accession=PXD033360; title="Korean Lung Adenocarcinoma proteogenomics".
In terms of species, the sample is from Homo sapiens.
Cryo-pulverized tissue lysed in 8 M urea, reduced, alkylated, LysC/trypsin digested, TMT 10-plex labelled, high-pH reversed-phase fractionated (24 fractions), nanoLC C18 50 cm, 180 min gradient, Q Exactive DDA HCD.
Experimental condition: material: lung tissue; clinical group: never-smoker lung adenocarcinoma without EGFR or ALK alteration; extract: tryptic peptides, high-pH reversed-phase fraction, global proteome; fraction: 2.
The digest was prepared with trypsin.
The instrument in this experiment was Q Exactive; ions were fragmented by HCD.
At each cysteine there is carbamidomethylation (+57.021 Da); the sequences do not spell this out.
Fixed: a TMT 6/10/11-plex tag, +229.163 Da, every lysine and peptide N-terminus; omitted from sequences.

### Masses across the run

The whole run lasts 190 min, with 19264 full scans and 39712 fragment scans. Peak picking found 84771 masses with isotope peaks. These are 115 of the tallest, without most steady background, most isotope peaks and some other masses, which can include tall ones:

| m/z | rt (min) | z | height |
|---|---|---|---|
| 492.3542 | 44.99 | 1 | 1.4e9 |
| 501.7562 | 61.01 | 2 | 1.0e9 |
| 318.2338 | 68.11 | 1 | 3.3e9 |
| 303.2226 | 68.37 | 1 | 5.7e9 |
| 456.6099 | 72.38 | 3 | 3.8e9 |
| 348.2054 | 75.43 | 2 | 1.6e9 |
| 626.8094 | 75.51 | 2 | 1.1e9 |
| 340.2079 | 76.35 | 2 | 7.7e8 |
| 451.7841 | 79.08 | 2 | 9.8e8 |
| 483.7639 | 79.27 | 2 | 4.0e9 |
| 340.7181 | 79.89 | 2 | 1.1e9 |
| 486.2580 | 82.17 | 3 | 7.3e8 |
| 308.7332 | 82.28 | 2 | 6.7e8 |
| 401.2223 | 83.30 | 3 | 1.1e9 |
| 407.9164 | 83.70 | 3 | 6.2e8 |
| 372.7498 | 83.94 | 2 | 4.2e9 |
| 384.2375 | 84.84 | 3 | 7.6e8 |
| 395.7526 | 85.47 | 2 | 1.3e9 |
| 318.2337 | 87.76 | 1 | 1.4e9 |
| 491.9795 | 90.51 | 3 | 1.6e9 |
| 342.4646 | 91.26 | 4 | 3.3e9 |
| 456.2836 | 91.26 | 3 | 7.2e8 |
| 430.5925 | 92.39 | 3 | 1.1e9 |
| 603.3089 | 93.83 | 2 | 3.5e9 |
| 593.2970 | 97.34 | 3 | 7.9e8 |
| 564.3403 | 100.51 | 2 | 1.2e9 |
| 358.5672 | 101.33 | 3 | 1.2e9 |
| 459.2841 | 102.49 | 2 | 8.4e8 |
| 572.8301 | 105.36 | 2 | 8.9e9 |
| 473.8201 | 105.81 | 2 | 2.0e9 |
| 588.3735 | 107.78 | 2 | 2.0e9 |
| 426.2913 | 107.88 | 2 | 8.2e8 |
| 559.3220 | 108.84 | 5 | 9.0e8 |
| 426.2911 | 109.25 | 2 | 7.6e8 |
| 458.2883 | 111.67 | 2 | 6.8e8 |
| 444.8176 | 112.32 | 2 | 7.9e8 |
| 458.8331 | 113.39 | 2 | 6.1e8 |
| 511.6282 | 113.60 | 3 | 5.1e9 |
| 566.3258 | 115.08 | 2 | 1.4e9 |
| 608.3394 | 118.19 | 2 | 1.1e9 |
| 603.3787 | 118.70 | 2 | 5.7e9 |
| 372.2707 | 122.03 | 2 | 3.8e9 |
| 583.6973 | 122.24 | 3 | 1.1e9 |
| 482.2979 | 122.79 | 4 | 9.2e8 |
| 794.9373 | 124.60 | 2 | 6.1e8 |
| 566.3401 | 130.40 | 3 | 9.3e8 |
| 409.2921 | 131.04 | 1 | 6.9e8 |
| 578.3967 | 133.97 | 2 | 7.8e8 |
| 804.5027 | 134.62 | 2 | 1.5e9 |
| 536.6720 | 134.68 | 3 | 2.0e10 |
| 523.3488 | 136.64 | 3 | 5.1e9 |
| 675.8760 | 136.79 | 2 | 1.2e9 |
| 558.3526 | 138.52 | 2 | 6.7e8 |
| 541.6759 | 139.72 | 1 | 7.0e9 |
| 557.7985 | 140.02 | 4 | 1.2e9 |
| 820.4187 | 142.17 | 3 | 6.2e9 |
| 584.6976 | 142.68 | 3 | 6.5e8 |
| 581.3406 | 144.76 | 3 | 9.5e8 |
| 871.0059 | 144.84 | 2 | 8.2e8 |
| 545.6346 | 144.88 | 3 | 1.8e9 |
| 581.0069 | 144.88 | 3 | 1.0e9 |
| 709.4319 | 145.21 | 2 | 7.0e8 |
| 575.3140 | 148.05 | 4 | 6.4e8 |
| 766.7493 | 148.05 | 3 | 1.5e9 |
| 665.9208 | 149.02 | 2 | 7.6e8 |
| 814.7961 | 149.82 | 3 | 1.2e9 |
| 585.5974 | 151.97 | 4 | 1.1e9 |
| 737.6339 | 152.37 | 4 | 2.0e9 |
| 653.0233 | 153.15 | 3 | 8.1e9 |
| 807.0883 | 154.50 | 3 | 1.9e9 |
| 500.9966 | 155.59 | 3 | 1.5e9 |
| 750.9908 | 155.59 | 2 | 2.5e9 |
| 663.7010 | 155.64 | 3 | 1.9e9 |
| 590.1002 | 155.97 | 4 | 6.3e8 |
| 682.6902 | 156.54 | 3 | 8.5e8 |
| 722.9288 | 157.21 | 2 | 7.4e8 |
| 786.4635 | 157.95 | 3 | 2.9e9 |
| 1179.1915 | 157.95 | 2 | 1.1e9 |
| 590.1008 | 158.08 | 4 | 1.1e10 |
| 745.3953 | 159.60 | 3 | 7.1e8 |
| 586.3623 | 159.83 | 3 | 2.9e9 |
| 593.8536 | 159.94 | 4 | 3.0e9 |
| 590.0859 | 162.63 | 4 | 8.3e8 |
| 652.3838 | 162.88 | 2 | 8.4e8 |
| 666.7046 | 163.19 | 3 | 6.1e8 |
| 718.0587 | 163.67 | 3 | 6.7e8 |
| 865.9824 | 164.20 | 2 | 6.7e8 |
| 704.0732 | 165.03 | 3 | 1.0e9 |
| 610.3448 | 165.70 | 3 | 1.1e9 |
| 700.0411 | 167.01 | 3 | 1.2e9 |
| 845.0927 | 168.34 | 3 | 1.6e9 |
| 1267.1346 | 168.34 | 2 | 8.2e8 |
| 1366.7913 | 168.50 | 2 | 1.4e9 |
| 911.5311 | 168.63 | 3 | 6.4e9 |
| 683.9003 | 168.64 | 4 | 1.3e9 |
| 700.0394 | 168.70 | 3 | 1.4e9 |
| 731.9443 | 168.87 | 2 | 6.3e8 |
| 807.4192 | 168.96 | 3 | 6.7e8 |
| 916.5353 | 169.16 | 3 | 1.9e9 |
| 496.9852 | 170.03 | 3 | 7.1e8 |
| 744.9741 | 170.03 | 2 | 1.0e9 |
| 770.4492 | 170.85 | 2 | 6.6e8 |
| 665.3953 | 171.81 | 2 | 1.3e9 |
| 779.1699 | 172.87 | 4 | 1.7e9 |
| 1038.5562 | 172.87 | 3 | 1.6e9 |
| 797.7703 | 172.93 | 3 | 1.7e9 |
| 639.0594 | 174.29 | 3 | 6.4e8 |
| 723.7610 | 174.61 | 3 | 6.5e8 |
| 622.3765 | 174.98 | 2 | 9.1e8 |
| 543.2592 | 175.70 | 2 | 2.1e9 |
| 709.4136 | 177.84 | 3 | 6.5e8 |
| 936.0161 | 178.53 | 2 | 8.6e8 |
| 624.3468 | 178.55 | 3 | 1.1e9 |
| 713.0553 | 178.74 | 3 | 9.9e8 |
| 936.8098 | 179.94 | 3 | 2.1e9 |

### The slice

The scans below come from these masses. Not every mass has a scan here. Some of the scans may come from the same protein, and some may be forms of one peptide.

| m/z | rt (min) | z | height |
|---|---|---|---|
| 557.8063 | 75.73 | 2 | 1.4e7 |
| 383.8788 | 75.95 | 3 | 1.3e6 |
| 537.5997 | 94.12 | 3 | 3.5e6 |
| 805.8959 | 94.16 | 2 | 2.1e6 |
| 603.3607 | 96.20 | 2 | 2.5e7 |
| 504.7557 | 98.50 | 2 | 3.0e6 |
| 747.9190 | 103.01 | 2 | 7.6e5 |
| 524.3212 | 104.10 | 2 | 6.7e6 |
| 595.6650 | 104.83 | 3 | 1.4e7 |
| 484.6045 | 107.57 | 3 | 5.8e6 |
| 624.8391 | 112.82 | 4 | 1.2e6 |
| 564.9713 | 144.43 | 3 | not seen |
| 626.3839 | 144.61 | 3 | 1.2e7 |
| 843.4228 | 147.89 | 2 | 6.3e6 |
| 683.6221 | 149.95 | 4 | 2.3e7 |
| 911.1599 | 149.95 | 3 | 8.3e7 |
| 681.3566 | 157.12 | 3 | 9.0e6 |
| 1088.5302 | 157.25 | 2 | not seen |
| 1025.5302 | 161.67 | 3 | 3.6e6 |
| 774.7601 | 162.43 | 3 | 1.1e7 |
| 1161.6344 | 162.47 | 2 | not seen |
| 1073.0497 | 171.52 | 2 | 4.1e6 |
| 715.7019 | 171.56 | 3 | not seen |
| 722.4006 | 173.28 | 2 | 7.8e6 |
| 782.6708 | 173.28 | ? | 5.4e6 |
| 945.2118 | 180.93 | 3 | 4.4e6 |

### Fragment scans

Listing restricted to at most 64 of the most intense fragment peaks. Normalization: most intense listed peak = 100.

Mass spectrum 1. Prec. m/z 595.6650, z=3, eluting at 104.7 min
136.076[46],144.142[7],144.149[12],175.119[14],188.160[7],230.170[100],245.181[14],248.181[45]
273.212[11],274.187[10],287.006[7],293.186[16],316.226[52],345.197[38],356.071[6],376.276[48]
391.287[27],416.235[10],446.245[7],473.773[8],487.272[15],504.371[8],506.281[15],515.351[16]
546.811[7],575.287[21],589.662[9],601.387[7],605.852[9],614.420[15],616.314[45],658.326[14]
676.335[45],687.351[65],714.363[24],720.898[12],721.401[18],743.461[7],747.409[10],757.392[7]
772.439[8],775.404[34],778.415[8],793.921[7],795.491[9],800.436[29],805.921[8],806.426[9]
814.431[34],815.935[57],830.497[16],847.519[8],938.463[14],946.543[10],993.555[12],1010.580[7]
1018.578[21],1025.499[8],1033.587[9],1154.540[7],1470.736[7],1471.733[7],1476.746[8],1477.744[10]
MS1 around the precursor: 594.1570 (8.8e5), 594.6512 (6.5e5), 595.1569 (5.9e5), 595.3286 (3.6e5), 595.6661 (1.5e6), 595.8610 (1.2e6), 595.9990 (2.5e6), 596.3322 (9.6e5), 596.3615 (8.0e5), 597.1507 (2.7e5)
Peptide call: DTETVYSEVRK (very high)
Source protein: Platelet endothelial cell adhesion molecule (PECAM1, P16284)
Annotation:
Imm-Y: 136.076
cleaved tag: 230.170
y3++: 316.226
b1+: 345.197
y1+: 376.276
b2+: 446.245
y2-NH3+: 515.351
y7-NH3++: 546.811
b3+: 575.287
parent-H2O+++: 589.662
y8++: 605.852
y3-NH3+: 614.420
b4-H2O+: 658.326
b4+: 676.335
y10++: 720.898
y10++ isotope: 721.401
y4-NH3+: 743.461
a5+: 747.409
b5-H2O+: 757.392
b5+: 775.404
y5-NH3+: 830.497
y5+: 847.519
b6+: 938.463
y6-NH3+: 993.555
y6+: 1010.580
b7+: 1025.499
b8+: 1154.540

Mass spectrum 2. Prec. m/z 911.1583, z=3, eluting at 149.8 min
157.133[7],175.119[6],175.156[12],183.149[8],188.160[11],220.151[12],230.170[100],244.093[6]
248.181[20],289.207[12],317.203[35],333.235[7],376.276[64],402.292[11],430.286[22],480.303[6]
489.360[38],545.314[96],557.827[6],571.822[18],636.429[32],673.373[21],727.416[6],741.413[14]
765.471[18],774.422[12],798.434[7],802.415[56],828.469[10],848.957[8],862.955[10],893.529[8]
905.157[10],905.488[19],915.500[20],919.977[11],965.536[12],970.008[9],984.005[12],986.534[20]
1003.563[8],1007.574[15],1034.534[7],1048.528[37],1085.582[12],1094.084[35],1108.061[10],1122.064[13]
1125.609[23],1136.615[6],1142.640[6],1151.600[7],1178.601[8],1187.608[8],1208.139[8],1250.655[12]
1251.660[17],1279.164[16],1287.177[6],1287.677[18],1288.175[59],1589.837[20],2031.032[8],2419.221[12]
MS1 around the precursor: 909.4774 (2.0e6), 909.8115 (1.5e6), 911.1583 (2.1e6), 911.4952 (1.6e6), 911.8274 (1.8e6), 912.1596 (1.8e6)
Peptide call: SLDQEIARPLENENQEFLK (very high)
Source protein: Nestin (NES, P48681)
Annotation:
cleaved tag: 230.170
int. DQ: 244.093
a1+: 289.207
b1+: 317.203
y1+: 376.276
a2+: 402.292
b2+: 430.286
y2+: 489.360
b3+: 545.314
b8++: 571.822
y3+: 636.429
b4+: 673.373
b11++: 741.413
y4+: 765.471
a5+: 774.422
b12++: 798.434
b5+: 802.415
b13++: 862.955
y5+: 893.529
parent-H2O+++: 905.157
parent-NH3+++: 905.488
b6+: 915.500
b14++: 919.977
y14++: 965.536
b15++: 984.005
b7+: 986.534
y6+: 1007.574
b16++: 1048.528
y16++: 1094.084
b17++: 1122.064
b8-NH3+: 1125.609
y7+: 1136.615
b8+: 1142.640
y17++: 1151.600
b18++: 1178.601
y18++: 1208.139
y8+: 1250.655
y8+ isotope: 1251.660
y11+: 1589.837

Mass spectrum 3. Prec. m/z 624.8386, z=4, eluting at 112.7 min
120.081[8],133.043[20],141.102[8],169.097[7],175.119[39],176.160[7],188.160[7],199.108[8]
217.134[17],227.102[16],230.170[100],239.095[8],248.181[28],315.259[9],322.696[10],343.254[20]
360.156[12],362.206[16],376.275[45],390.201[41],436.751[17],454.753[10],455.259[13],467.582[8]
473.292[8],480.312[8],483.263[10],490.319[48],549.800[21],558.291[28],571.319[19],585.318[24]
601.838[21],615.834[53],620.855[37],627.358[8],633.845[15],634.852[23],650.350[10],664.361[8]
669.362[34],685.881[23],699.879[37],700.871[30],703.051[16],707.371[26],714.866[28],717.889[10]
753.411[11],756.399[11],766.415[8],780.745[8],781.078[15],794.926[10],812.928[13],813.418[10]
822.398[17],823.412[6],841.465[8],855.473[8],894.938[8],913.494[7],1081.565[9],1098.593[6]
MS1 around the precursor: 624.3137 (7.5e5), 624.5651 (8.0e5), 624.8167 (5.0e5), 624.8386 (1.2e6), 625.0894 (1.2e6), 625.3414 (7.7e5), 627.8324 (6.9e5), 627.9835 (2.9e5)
Peptide call: CPAPPRGPPAPAPEVEELARR (very high)
Source protein: Nestin (NES, P48681)
Annotation:
Imm-C(cam): 133.043
int. PA-CO: 141.102
int. PA: 169.097
y1+: 175.119
int. PE-CO: 199.108
int. PE: 227.102
cleaved tag: 230.170
y5++: 322.696
a1+: 362.206
b1+: 390.201
y7++: 436.751
b6++: 454.753
b7++: 483.263
y9++: 549.800
b3+: 558.291
y10++: 585.318
b10++: 615.834
y5-NH3+: 627.358
y11++: 633.845
b11++: 664.361
y12++: 669.362
b12++: 699.879
y20+++: 703.051
y13++: 717.889
y6-NH3+: 756.399
y14++: 766.415
y15++: 794.926
b14++: 812.928
y7-NH3+: 855.473
y9-NH3+: 1081.565
y9+: 1098.593

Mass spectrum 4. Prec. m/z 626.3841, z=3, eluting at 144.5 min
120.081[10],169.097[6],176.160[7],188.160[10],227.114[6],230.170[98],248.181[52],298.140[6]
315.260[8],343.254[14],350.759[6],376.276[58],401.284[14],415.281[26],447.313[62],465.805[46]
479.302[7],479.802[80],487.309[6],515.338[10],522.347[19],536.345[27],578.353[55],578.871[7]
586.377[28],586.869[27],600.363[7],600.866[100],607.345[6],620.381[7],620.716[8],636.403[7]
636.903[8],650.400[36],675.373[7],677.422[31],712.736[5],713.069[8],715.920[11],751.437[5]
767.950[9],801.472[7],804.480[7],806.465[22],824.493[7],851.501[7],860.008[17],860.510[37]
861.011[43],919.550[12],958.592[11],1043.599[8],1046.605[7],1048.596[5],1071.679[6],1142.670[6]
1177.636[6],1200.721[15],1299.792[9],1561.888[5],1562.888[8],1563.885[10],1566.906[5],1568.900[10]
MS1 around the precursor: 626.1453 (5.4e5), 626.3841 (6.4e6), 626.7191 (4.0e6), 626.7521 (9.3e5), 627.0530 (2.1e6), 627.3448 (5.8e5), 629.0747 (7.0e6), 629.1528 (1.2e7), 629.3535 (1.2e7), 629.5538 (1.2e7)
Peptide call: LKEEIEVMAK (very high)
Source protein: CAAX prenyl protease 1 homolog (ZMPSTE24, O75844)
Annotation:
cleaved tag: 230.170
a1+: 315.260
b1+: 343.254
b2++: 350.759
y1+: 376.276
b3++: 415.281
y2+: 447.313
b4++: 479.802
int. KE: 487.309
b5++: 536.345
y3+: 578.353
b6++: 600.866
parent-H2O+++: 620.381
parent-H2O+++ isotope: 620.716
b7++: 650.400
y4+: 677.422
b8++: 715.920
b9++: 751.437
y9++: 767.950
y5+: 806.465
y6+: 919.550
b4+: 958.592
y7+: 1048.596
b5+: 1071.679
y8+: 1177.636
b6+: 1200.721
b7+: 1299.792

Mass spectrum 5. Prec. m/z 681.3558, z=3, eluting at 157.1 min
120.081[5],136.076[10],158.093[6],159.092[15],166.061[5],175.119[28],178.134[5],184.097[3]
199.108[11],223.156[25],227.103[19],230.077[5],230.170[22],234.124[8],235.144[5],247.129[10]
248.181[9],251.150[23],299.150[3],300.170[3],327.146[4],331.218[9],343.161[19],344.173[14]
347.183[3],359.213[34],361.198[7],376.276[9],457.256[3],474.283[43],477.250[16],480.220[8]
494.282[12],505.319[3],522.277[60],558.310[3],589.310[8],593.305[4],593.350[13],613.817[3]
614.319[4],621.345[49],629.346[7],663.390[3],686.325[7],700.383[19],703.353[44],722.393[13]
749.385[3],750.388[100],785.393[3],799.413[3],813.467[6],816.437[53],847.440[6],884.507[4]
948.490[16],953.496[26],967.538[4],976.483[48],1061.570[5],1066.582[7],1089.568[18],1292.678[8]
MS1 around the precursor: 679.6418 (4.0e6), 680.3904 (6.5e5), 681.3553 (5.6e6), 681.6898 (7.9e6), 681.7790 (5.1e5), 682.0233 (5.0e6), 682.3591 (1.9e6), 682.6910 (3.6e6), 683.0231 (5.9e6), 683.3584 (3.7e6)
Peptide call: EYVEPELHINDLWR (very high)
Source protein: Transcription elongation factor SPT6 (SUPT6H, Q7KZ85)
Annotation:
Imm-Y: 136.076
y1-NH3+: 158.093
Imm-W: 159.092
y1+: 175.119
int. EP-CO: 199.108
int. LH-CO: 223.156
int. EP: 227.103
int. ND: 230.077
cleaved tag: 230.170
int. LH: 251.150
int. LW: 300.170
a1+: 331.218
int. IND: 343.161
y2-NH3+: 344.173
b1+: 359.213
y2+: 361.198
y3-NH3+: 457.256
y3+: 474.283
y7++: 477.250
int. HIND: 480.220
a2+: 494.282
b2+: 522.277
y4+: 589.310
a3+: 593.350
b8++: 613.817
b8++ isotope: 614.319
b3+: 621.345
y5-NH3+: 686.325
y5+: 703.353
a4+: 722.393
b4+: 750.388
y6-NH3+: 799.413
y6+: 816.437
b5+: 847.440
a6+: 948.490
y7+: 953.496
b6+: 976.483
a7+: 1061.570
y8+: 1066.582
b7+: 1089.568
y10+: 1292.678

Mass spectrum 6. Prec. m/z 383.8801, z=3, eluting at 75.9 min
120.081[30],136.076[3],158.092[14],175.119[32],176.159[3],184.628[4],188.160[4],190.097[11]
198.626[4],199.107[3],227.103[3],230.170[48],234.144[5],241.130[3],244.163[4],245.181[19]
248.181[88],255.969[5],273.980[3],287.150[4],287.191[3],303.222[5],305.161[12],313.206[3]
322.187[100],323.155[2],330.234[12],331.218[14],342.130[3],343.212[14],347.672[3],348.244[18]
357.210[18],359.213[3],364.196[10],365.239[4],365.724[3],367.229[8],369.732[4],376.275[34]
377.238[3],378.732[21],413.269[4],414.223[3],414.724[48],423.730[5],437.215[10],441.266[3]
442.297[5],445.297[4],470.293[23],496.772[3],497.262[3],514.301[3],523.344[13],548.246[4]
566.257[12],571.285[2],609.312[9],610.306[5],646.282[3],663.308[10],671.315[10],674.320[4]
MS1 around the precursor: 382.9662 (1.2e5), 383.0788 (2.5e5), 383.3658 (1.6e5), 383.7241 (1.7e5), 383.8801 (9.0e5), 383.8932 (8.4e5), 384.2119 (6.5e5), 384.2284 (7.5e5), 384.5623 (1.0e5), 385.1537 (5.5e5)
Peptide call: TRPEDFR (very high)
Source protein: Insulin receptor (INSR, P06213)
Annotation:
Imm-F: 120.081
y1-NH3+: 158.092
y1+: 175.119
int. PE-CO: 199.107
int. PE: 227.103
cleaved tag: 230.170
b2++: 244.163
a1+: 303.222
y2-NH3+: 305.161
y2+: 322.187
y5-H2O++: 323.155
b1+: 331.218
int. PED: 342.130
b4++: 357.210
b5++: 414.724
y3+: 437.215
b2-NH3+: 470.293
y4-H2O+: 548.246
y4+: 566.257
y5-NH3+: 646.282
y5+: 663.308

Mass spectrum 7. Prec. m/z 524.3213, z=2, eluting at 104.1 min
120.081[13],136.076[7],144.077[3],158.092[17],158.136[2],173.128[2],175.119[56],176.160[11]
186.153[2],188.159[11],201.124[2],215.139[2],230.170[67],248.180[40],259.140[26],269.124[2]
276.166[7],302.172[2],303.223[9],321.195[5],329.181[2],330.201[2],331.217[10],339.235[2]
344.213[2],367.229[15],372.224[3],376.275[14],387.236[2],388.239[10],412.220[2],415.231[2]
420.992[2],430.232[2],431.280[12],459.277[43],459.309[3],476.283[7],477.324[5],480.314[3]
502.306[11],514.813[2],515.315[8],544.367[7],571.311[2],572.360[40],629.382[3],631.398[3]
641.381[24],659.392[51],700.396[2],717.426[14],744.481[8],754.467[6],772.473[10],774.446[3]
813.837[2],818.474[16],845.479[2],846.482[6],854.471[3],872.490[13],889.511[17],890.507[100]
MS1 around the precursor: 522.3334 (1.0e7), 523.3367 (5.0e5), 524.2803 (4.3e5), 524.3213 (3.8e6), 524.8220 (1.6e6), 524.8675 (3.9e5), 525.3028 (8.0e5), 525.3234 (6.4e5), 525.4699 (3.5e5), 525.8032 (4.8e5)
Peptide call: TGAISLTR (very high)
Source protein: Cadherin-17 (CDH17, Q12864)
Annotation:
y1-NH3+: 158.092
int. IS-CO: 173.128
y1+: 175.119
int. IS: 201.124
int. LT: 215.139
cleaved tag: 230.170
y2-NH3+: 259.140
y2+: 276.166
int. SLT: 302.172
a1+: 303.223
int. GAIS: 329.181
b1+: 331.217
y3-NH3+: 372.224
b2+: 388.239
a3+: 431.280
b3+: 459.277
y4+: 476.283
parent-H2O++: 515.315
a4+: 544.367
b4+: 572.360
a5+: 631.398
b5-H2O+: 641.381
b5+: 659.392
y7-NH3+: 700.396
y7+: 717.426
a6+: 744.481
b6-H2O+: 754.467
b6+: 772.473

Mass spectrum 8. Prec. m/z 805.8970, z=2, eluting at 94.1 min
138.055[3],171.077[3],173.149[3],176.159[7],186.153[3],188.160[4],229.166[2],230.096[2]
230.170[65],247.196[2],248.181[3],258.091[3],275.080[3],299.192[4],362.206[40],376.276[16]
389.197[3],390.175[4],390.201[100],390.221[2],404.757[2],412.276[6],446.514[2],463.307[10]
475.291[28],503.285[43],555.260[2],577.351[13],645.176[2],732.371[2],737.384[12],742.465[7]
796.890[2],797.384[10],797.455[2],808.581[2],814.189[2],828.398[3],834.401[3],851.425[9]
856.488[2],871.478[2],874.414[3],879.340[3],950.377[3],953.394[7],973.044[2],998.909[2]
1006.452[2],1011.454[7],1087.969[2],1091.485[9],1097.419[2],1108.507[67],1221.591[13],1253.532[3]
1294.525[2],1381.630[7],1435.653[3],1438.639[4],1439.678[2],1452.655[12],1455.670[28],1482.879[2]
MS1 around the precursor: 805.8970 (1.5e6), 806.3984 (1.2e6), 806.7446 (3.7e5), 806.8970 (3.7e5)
Peptide call: CLPCNCNSK (very high)
Source protein: Laminin subunit gamma-2 (LAMC2, Q13753)
Annotation:
int. PC-CO: 230.096
cleaved tag: 230.170
int. PC: 258.091
int. CN: 275.080
a1+: 362.206
y1+: 376.276
b1+: 390.201
y2+: 463.307
a2+: 475.291
b2+: 503.285
y3+: 577.351
y4+: 737.384
parent-H2O++: 796.890
parent-NH3++: 797.384
y5-NH3+: 834.401
y5+: 851.425
b5+: 874.414
y6+: 1011.454
y7-NH3+: 1091.485
y7+: 1108.507
y8+: 1221.591

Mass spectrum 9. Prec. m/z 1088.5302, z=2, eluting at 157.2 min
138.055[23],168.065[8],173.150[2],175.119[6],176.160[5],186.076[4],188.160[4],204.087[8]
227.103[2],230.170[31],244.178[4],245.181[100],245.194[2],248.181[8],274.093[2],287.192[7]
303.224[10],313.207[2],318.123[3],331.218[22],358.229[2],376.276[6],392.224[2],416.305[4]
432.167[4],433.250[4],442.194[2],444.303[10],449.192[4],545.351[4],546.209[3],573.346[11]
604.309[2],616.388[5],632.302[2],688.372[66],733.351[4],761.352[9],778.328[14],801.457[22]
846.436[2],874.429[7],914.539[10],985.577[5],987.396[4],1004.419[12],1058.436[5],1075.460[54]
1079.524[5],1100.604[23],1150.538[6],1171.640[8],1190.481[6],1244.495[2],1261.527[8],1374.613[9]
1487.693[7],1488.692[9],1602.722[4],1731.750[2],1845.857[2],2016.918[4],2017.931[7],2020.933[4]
Peptide call: unassigned

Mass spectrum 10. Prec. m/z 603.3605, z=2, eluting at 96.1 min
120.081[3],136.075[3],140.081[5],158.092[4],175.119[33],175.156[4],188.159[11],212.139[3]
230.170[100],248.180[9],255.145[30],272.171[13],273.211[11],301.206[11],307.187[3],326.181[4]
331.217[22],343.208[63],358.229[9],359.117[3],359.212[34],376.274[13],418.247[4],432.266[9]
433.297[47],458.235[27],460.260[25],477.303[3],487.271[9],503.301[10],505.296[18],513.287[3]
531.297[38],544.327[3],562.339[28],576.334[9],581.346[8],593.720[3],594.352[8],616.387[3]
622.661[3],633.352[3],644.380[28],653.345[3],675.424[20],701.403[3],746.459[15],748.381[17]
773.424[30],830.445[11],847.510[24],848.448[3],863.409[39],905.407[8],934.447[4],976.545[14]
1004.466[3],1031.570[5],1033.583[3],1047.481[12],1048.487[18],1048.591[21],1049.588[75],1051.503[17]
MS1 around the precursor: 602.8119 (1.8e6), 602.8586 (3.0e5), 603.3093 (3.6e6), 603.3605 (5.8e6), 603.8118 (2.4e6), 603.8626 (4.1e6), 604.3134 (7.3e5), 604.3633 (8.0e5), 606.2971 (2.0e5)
Peptide call: ETAIEGK (very high)
Source protein: Nestin (NES, P48681)
Annotation:
cleaved tag: 230.170
a1+: 331.217
b1+: 359.212
y1+: 376.274
a2+: 432.266
y2+: 433.297
b2+: 460.260
a3+: 503.301
b3-H2O+: 513.287
b3+: 531.297
y3-H2O+: 544.327
y3+: 562.339
parent-H2O++: 594.352
a4+: 616.387
b4+: 644.380
y4+: 675.424
y5+: 746.459
b5+: 773.424
b6+: 830.445
y6+: 847.510

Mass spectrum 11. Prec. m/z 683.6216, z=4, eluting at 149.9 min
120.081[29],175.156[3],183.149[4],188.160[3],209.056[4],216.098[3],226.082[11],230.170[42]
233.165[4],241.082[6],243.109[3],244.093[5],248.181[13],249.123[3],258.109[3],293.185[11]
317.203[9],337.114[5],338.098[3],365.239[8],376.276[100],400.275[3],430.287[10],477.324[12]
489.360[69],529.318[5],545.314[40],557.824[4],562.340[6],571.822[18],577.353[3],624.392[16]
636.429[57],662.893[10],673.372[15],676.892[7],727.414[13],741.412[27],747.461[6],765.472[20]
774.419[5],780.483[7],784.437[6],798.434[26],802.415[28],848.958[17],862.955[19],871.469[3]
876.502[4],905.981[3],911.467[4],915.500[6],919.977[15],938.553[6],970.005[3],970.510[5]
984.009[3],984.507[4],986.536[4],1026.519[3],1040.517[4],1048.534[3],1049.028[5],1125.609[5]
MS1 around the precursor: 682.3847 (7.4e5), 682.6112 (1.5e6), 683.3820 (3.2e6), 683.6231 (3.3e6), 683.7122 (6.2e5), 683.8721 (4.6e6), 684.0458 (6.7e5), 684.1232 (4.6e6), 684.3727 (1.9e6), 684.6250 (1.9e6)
Same neutral mass as scan 2, in a different charge state and at about the same time. Shared peaks include that scan's b13++, b14++, b15++, b16++, y1+, y2+, y3+ and y4+.
Peptide call: SLDQEIARPLENENQEFLK (very high)
Source protein: Nestin (NES, P48681)
Annotation:
Imm-F: 120.081
int. DQ-CO: 216.098
cleaved tag: 230.170
int. NQ: 243.109
int. DQ: 244.093
int. QE: 258.109
b1+: 317.203
y1+: 376.276
b2+: 430.287
y2+: 489.360
b3+: 545.314
b8++: 571.822
y3+: 636.429
b4+: 673.372
b10++: 676.892
b11++: 741.412
y4-H2O+: 747.461
y4+: 765.472
a5+: 774.419
b12++: 798.434
b5+: 802.415
b13++: 862.955
y5-NH3+: 876.502
b14-NH3++: 911.467
b6+: 915.500
b14++: 919.977
b15++: 984.009
b15++ isotope: 984.507
b7+: 986.536
b16++: 1048.534
b16++ isotope: 1049.028
b8-NH3+: 1125.609

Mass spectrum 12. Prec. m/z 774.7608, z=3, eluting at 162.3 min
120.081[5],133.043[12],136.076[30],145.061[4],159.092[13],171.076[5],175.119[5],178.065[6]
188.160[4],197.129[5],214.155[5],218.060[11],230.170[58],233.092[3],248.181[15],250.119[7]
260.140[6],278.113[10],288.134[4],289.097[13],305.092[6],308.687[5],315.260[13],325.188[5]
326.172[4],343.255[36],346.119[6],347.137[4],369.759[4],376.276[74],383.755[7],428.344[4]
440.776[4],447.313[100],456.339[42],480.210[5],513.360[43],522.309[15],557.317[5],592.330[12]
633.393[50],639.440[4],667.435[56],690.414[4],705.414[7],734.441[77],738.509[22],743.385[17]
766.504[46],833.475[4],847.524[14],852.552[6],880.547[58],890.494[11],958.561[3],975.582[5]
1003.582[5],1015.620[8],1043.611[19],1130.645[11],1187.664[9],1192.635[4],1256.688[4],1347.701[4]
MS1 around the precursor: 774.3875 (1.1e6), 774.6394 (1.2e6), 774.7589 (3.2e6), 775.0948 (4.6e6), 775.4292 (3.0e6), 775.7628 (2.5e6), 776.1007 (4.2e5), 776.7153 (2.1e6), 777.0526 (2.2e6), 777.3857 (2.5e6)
Peptide call: LLGPGVNYSGCQITWAK (very high)
Source protein: Signal transducer and activator of transcription 3 (STAT3, P40763)
Annotation:
Imm-C(cam): 133.043
Imm-Y: 136.076
int. SG: 145.061
Imm-W: 159.092
int. GC: 218.060
cleaved tag: 230.170
int. NY-CO: 250.119
int. TW-CO: 260.140
int. NY: 278.113
int. TW: 288.134
int. CQ: 289.097
int. SGC: 305.092
y3-NH3++: 308.687
a1+: 315.260
int. LGPG: 325.188
b1+: 343.255
int. GCQ: 346.119
y1+: 376.276
a2+: 428.344
y2+: 447.313
b2+: 456.339
b3+: 513.360
y3+: 633.393
a5+: 639.440
b5+: 667.435
y4+: 734.441
a6+: 738.509
b6+: 766.504
y5+: 847.524
a7+: 852.552
b7+: 880.547
y6-NH3+: 958.561
y6+: 975.582
a8+: 1015.620
b8+: 1043.611
b9+: 1130.645
b10+: 1187.664
y8+: 1192.635
b11+: 1347.701

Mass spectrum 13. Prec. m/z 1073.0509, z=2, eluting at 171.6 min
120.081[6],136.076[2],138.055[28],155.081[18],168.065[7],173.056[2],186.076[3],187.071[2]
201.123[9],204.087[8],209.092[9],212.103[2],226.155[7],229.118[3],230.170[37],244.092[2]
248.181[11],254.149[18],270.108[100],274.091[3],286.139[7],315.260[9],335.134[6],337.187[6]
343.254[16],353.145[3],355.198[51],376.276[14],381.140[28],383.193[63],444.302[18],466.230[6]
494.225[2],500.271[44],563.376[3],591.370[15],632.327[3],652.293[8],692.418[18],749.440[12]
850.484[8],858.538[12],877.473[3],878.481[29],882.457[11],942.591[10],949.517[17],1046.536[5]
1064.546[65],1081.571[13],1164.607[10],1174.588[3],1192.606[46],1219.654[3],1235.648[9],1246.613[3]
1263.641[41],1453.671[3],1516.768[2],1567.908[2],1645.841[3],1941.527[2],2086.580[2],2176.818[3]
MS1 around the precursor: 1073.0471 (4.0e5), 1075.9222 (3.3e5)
Peptide call: ITFTGEADQAPGVEPGDIV (very high)
Source protein: DnaJ homolog subfamily A member 2 (DNAJA2, O60884)
Annotation:
Imm-F: 120.081
int. PG: 155.081
int. GD: 173.056
int. GE: 187.071
int. VE-CO: 201.123
int. VE: 229.118
cleaved tag: 230.170
int. DQ: 244.092
int. PGV: 254.149
int. PGD: 270.108
int. GVE: 286.139
a1+: 315.260
b1+: 343.254
int. PGVE: 383.193
b2+: 444.302
y5+: 500.271
a3+: 563.376
b3+: 591.370
b4+: 692.418
b5+: 749.440
a6+: 850.484
b6+: 878.481
y9+: 882.457
b7+: 949.517
b8-H2O+: 1046.536
b8+: 1064.546
a9+: 1164.607
b9-H2O+: 1174.588
b9+: 1192.606
a10+: 1235.648
b10-NH3+: 1246.613
b10+: 1263.641
y15+: 1453.671
b14+: 1645.841

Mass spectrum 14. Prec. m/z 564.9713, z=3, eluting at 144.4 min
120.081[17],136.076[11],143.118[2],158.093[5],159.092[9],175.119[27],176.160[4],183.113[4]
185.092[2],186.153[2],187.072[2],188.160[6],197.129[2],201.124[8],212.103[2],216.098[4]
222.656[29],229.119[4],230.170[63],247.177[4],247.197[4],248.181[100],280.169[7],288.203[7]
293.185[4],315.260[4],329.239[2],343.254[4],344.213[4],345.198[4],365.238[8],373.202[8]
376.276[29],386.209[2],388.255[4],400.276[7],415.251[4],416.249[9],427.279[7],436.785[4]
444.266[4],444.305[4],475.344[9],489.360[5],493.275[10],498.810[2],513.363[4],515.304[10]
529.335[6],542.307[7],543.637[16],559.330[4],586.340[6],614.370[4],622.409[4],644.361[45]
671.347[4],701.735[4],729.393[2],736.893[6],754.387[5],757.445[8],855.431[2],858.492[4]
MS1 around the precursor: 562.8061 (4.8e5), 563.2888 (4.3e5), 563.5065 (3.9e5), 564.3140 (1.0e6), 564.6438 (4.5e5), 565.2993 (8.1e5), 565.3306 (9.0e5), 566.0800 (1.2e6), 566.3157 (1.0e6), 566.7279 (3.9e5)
Peptide call: WIDLTM[+15.9949]EDIRR (very high)
Source protein: Phosphatidylinositol transfer protein beta isoform (PITPNB, P48739)
Annotation:
y1-NH3+: 158.093
Imm-W: 159.092
y1+: 175.119
y3++: 222.656
cleaved tag: 230.170
y4++: 280.169
a1+: 388.255
b1+: 416.249
y3-NH3+: 427.279
y3+: 444.305
b2+: 529.335
y4-NH3+: 542.307
parent-CH4SO+++: 543.637
y4+: 559.330
b3+: 644.361
y5-NH3+: 671.347
b4+: 757.445
b5+: 858.492

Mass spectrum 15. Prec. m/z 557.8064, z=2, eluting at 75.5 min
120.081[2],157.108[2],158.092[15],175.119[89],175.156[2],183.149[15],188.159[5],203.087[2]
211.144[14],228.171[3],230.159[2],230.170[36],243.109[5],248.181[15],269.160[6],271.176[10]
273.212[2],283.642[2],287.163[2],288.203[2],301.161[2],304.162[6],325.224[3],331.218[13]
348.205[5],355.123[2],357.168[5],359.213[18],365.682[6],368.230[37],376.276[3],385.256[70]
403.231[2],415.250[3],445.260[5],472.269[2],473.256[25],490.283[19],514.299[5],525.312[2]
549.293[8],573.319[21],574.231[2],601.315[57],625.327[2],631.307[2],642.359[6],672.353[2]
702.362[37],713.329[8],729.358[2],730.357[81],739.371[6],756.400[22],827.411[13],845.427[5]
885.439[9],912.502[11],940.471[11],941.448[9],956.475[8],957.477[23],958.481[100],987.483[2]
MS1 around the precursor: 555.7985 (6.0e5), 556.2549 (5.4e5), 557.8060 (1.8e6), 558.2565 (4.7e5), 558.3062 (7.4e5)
Peptide call: ENQEPLR (very high)
Source protein: Nestin (NES, P48681)
Annotation:
y1-H2O+: 157.108
y1-NH3+: 158.092
y1+: 175.119
int. PL-CO: 183.149
int. PL: 211.144
cleaved tag: 230.170
int. NQ: 243.109
y2-NH3+: 271.176
y2+: 288.203
a1+: 331.218
b1+: 359.213
y3-NH3+: 368.230
y3+: 385.256
a2+: 445.260
b2+: 473.256
y4+: 514.299
parent-NH3++: 549.293
a3+: 573.319
b3+: 601.315
y5-NH3+: 625.327
y5+: 642.359
a4+: 702.362
b4-NH3+: 713.329
b4+: 730.357
y6-NH3+: 739.371
y6+: 756.400
b5+: 827.411

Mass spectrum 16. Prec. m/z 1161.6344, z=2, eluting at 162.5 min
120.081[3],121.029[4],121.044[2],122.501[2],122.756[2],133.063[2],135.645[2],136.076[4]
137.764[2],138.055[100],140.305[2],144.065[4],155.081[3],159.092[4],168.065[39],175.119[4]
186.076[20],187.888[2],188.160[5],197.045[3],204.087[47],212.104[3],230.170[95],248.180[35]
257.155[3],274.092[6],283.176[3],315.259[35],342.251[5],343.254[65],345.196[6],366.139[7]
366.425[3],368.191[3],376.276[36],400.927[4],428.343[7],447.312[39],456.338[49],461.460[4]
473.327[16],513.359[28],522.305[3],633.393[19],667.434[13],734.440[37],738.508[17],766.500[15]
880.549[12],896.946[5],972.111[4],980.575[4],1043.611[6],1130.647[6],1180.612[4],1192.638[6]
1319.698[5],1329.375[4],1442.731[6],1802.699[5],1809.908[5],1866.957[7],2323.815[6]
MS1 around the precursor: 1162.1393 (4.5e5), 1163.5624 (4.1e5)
Same neutral mass as scan 12, in a different charge state and at about the same time. The peaks in common include that scan's b7+, b8+, b9+, y1+, y2+, y3+, y4+ and y8+.
Peptide call: LLGPGVNYSGCQITWAK (very high)
Source protein: Signal transducer and activator of transcription 3 (STAT3, P40763)
Annotation:
Imm-Y: 136.076
int. GP: 155.081
Imm-W: 159.092
int. GPG: 212.104
cleaved tag: 230.170
a1+: 315.259
b1+: 343.254
int. PGVN: 368.191
y1+: 376.276
a2+: 428.343
y2+: 447.312
b2+: 456.338
b3+: 513.359
y3+: 633.393
b5+: 667.434
y4+: 734.440
a6+: 738.508
b6+: 766.500
b7+: 880.549
y14-NH3++: 896.946
b8+: 1043.611
b9+: 1130.647
y8+: 1192.638
y10+: 1442.731
y14+: 1809.908
y15+: 1866.957

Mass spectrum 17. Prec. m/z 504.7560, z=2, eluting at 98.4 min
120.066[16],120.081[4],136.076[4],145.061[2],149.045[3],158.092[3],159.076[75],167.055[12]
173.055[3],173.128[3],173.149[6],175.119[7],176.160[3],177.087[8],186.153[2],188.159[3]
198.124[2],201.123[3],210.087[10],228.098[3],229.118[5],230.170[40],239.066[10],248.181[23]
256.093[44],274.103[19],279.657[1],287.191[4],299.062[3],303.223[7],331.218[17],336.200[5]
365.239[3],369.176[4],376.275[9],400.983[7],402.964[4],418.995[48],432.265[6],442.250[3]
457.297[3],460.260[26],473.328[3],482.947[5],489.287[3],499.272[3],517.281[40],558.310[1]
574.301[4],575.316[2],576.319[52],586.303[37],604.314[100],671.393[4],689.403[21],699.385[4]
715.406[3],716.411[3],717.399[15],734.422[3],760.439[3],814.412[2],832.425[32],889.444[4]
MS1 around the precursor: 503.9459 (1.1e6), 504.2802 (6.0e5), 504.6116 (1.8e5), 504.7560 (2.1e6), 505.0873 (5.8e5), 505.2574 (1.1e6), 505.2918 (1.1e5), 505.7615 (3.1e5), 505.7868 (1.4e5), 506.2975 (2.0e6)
Peptide call: TEGSLDGT (very high)
Source protein: Platelet endothelial cell adhesion molecule (PECAM1, P16284)
Annotation:
y1+: 120.066
int. GS: 145.061
y2-H2O+: 159.076
int. DG: 173.055
int. SL-CO: 173.128
y2+: 177.087
int. SL: 201.123
int. LD: 229.118
cleaved tag: 230.170
y3-H2O+: 274.103
a1+: 303.223
b1+: 331.218
a2+: 432.265
b2-H2O+: 442.250
b2+: 460.260
a3+: 489.287
b3-H2O+: 499.272
b3+: 517.281
a4+: 576.319
b4-H2O+: 586.303
b4+: 604.314
a5+: 689.403
b5-H2O+: 699.385
b5+: 717.399
b6-H2O+: 814.412
b6+: 832.425
b7+: 889.444

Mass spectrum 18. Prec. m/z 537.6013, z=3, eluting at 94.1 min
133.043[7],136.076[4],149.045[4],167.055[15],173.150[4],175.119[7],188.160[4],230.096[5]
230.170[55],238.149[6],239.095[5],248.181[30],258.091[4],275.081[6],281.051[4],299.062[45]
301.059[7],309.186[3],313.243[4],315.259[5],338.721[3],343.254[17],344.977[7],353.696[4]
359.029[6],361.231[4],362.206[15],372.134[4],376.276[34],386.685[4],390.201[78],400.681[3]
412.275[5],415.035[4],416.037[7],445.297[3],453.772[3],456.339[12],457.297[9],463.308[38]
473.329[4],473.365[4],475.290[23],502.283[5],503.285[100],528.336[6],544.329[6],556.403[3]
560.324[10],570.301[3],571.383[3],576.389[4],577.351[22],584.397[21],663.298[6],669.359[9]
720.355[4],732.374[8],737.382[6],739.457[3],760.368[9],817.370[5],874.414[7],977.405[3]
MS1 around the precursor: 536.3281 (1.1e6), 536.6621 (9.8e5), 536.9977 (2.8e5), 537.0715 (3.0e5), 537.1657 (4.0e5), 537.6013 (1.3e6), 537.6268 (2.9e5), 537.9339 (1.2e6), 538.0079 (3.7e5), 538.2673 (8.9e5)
The same neutral mass as scan 8, in a different charge state and at about the same time. Recurring here: scan 8's b1+, b2+, b5+, y1+, y2+, y3+ and y4+.
Peptide call: CLPCNCNSK (very high)
Source protein: Laminin subunit gamma-2 (LAMC2, Q13753)
Annotation:
Imm-C(cam): 133.043
int. PC-CO: 230.096
cleaved tag: 230.170
int. PC: 258.091
int. CN: 275.081
a1+: 362.206
int. PCN: 372.134
y1+: 376.276
b1+: 390.201
y2-H2O+: 445.297
y2+: 463.308
a2+: 475.290
b2+: 503.285
y3-NH3+: 560.324
y3+: 577.351
y4-NH3+: 720.355
a4+: 732.374
y4+: 737.382
b4+: 760.368
b5+: 874.414

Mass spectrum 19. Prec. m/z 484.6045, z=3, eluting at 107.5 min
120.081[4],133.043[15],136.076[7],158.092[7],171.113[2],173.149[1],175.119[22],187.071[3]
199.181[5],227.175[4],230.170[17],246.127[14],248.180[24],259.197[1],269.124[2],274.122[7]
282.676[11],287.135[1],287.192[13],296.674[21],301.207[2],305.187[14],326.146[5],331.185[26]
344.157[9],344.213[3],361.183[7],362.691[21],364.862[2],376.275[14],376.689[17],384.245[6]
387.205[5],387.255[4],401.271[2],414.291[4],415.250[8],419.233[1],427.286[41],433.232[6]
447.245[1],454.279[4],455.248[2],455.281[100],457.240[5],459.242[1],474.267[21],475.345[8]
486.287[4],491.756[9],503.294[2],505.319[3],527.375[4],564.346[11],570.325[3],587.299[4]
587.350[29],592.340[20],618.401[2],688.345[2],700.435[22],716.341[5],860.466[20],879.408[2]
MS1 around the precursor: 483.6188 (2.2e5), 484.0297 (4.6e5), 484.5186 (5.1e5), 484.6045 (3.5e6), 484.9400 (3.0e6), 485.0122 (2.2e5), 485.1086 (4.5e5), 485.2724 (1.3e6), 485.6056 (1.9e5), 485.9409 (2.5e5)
Peptide call: GPAHCLLLGER (very high)
Source protein: Nicotinate-nucleotide pyrophosphorylase [carboxylating] (QPRT, Q15274)
Annotation:
Imm-C(cam): 133.043
y1-NH3+: 158.092
int. LG: 171.113
y1+: 175.119
int. GE: 187.071
int. LL-CO: 199.181
int. LL: 227.175
cleaved tag: 230.170
int. CL-CO: 246.127
a1+: 259.197
int. CL: 274.122
y2-NH3+: 287.135
b1+: 287.192
b4++: 296.674
y3-NH3+: 344.157
y3+: 361.183
b5++: 376.689
b2+: 384.245
int. CLL: 387.205
a3+: 427.286
b6++: 433.232
b3+: 455.281
y4-NH3+: 457.240
y4+: 474.267
a4+: 564.346
y5-NH3+: 570.325
y5+: 587.350
b4+: 592.340
y6+: 700.435
y7+: 860.466

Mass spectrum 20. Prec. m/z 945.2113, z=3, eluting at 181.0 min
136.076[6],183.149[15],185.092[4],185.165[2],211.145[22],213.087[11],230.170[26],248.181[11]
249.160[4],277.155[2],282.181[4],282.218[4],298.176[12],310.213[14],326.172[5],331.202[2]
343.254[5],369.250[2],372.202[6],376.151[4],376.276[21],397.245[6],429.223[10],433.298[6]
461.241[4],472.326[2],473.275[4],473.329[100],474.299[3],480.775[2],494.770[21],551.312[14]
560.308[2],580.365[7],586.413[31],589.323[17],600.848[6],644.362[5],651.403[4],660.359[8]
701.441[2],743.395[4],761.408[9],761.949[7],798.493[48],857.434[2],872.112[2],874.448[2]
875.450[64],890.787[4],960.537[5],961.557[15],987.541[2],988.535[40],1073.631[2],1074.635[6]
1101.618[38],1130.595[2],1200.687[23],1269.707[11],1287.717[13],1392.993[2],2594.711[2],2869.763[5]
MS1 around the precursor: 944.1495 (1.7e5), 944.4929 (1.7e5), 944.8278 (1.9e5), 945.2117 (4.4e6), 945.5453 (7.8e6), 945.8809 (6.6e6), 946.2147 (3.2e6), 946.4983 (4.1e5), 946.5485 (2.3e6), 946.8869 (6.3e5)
Peptide call: IMDATNILVSPLVYLYPDIPK (very high)
Source protein: Signal transducer and activator of transcription 3 (STAT3, P40763)
Annotation:
Imm-Y: 136.076
int. PL-CO: 183.149
int. SP: 185.092
int. PL: 211.145
int. PD: 213.087
cleaved tag: 230.170
int. YL-CO: 249.160
int. YL: 277.155
int. SPL: 298.176
int. PLV: 310.213
int. PDI: 326.172
b1+: 343.254
int. YPD: 376.151
y1+: 376.276
int. LVSP: 397.245
int. PLVY: 473.275
y2+: 473.329
b2+: 474.299
y3+: 586.413
b3+: 589.323
b4+: 660.359
y4+: 701.441
b5-H2O+: 743.395
b5+: 761.408
y5+: 798.493
b6-H2O+: 857.434
b6+: 875.450
a7+: 960.537
y6+: 961.557
b7+: 988.535
a8+: 1073.631
y7+: 1074.635
b8+: 1101.618
b9+: 1200.687
b10-H2O+: 1269.707
b10+: 1287.717

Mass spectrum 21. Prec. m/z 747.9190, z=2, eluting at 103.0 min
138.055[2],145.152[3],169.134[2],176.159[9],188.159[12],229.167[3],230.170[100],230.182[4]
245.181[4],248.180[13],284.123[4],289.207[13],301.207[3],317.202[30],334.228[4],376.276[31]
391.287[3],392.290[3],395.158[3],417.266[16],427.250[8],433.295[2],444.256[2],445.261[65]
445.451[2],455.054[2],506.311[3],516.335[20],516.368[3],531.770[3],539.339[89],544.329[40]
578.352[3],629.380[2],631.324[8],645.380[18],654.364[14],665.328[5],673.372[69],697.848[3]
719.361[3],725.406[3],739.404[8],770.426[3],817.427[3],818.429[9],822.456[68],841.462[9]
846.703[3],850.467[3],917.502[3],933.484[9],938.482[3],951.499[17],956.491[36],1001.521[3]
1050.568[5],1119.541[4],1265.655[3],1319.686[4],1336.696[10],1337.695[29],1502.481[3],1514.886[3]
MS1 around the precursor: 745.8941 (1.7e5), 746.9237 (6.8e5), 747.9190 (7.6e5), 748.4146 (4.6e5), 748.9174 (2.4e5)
Peptide call: SQVEPADYK (high)
Source protein: Phosphatidylinositol transfer protein beta isoform (PITPNB, P48739)
Annotation:
cleaved tag: 230.170
int. PAD: 284.123
a1+: 289.207
b1+: 317.202
y1+: 376.276
a2+: 417.266
b2-H2O+: 427.250
b2+: 445.261
a3+: 516.335
y2+: 539.339
b3+: 544.329
a4+: 645.380
y3+: 654.364
b4+: 673.372
y4+: 725.406
parent-NH3++: 739.404
b5+: 770.426
y5+: 822.456
b6+: 841.462
y6-H2O+: 933.484
b7-H2O+: 938.482
y6+: 951.499
b7+: 956.491
y7+: 1050.568

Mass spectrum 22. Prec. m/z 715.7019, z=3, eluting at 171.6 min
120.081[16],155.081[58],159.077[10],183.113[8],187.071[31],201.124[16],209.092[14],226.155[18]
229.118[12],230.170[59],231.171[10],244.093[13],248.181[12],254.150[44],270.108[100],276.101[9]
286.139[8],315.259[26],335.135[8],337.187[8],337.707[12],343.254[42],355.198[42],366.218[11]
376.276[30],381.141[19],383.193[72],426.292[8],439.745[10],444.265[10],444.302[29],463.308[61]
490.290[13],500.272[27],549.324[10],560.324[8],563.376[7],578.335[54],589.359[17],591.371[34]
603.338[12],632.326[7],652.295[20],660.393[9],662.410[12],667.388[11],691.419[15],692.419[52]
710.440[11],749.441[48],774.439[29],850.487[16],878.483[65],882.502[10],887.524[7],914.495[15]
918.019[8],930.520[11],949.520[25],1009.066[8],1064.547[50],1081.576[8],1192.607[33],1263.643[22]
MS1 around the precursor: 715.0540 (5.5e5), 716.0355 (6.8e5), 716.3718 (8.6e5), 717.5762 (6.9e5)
Same neutral mass as scan 13, in a different charge state and at about the same time. Recurring here: that scan's b4+, b5+, b6+, b7+, b8+, b9+, b10+ and y5+.
Peptide call: ITFTGEADQAPGVEPGDIV (very high)
Source protein: DnaJ homolog subfamily A member 2 (DNAJA2, O60884)
Annotation:
Imm-F: 120.081
cleaved tag: 230.170
y2+: 231.171
int. PGV: 254.150
int. PGD: 270.108
int. GVE: 286.139
a1+: 315.259
b1+: 343.254
int. PGVE: 383.193
b2-H2O+: 426.292
b2+: 444.302
y5+: 500.272
a3+: 563.376
b3+: 591.371
b4+: 692.419
b5+: 749.441
a6+: 850.487
b6+: 878.483
b7+: 949.520
b8+: 1064.547
b9+: 1192.607
b10+: 1263.643

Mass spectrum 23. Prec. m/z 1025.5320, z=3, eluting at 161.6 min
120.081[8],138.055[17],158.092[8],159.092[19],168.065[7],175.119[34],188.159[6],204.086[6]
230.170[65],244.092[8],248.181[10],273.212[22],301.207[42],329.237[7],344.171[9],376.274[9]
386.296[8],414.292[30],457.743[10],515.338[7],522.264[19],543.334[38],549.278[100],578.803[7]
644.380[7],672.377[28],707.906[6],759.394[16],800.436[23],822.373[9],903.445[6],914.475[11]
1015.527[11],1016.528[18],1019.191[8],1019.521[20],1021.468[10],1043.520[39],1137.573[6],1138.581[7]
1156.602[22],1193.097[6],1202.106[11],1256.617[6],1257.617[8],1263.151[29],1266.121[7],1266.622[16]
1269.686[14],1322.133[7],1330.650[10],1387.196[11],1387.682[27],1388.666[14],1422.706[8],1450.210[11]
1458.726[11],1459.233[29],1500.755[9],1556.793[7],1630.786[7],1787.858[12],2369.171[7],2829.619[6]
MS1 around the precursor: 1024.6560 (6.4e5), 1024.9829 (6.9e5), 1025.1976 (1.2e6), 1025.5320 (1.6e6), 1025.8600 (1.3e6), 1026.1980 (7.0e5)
Peptide call: ALEEQNELLSAELGGLRAQSADTSWR via the M+1 peak (very high)
Source protein: Nestin (NES, P48681)
Annotation:
y1-NH3+: 158.092
Imm-W: 159.092
y1+: 175.119
cleaved tag: 230.170
int. NE: 244.092
a1+: 273.212
b1+: 301.207
y2-NH3+: 344.171
a2+: 386.296
b2+: 414.292
a3+: 515.338
b3+: 543.334
y4+: 549.278
a4+: 644.380
b4+: 672.377
y14++: 759.394
b5+: 800.436
y7+: 822.373
b6+: 914.475
a7+: 1015.527
a7+ isotope: 1016.528
parent-H2O+++: 1019.191
parent-NH3+++: 1019.521
y9+: 1021.468
b7+: 1043.520
y21++: 1137.573
b8+: 1156.602
y22-NH3++: 1193.097
y23-NH3++: 1257.617
b22++: 1263.151
y23++: 1266.121
y23++ isotope: 1266.622
b9+: 1269.686
y24-NH3++: 1322.133
y24++: 1330.650
y25++: 1387.196
y13-NH3+: 1387.682
y14-NH3+: 1500.755
b12+: 1556.793
y17-NH3+: 1787.858

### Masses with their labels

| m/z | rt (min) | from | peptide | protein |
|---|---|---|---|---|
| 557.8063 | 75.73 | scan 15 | ENQEPLR | NES |
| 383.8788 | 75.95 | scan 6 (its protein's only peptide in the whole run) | TRPEDFR | INSR (rests on one peptide) |
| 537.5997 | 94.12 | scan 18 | CLPCNCNSK | LAMC2 |
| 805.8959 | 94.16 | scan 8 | CLPCNCNSK | LAMC2 |
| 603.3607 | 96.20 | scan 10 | ETAIEGK | NES |
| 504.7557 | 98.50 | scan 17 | TEGSLDGT | PECAM1 |
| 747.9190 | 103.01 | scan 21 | SQVEPADYK | PITPNB |
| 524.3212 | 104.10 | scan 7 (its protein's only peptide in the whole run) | TGAISLTR | CDH17 (rests on one peptide) |
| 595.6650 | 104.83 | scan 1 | DTETVYSEVRK | PECAM1 |
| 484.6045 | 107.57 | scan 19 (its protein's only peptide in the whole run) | GPAHCLLLGER | QPRT (rests on one peptide) |
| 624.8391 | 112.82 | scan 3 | CPAPPRGPPAPAPEVEELARR | NES |
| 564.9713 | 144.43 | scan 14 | WIDLTM[+15.9949]EDIRR | PITPNB |
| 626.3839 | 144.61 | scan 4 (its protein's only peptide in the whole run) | LKEEIEVMAK | ZMPSTE24 (rests on one peptide) |
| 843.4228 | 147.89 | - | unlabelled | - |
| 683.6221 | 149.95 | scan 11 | SLDQEIARPLENENQEFLK | NES |
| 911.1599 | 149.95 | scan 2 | SLDQEIARPLENENQEFLK | NES |
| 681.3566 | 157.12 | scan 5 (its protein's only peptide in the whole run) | EYVEPELHINDLWR | SUPT6H (rests on one peptide) |
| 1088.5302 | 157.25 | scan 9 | unlabelled | - |
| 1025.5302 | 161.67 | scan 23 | ALEEQNELLSAELGGLRAQSADTSWR via the M+1 peak | NES |
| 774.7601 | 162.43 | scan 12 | LLGPGVNYSGCQITWAK | STAT3 |
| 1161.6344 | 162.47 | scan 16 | LLGPGVNYSGCQITWAK | STAT3 |
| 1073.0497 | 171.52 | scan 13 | ITFTGEADQAPGVEPGDIV | DNAJA2 |
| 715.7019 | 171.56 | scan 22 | ITFTGEADQAPGVEPGDIV | DNAJA2 |
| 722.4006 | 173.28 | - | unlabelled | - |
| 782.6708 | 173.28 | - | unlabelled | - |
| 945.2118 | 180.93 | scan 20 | IMDATNILVSPLVYLYPDIPK | STAT3 |

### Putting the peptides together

- Scans 1 and 17: 2 peptides of Platelet endothelial cell adhesion molecule (PECAM1, P16284). These scans cover residues 708-718 and 731-738 of its 738 residues.
- Scans 2, 3, 10, 11, 15 and 23: 5 peptides of Nestin (NES, P48681). These scans cover residues 28-53, 161-181, 508-514, 673-679 and 790-808 of its 1621 residues.
- Scans 12, 16 and 20: 2 peptides of Signal transducer and activator of transcription 3 (STAT3, P40763). These scans cover residues 532-548 and 659-679 of its 770 residues.
- Scans 14 and 21: 2 peptides of Phosphatidylinositol transfer protein beta isoform (PITPNB, P48739). These scans cover residues 147-155 and 235-245 of its 271 residues.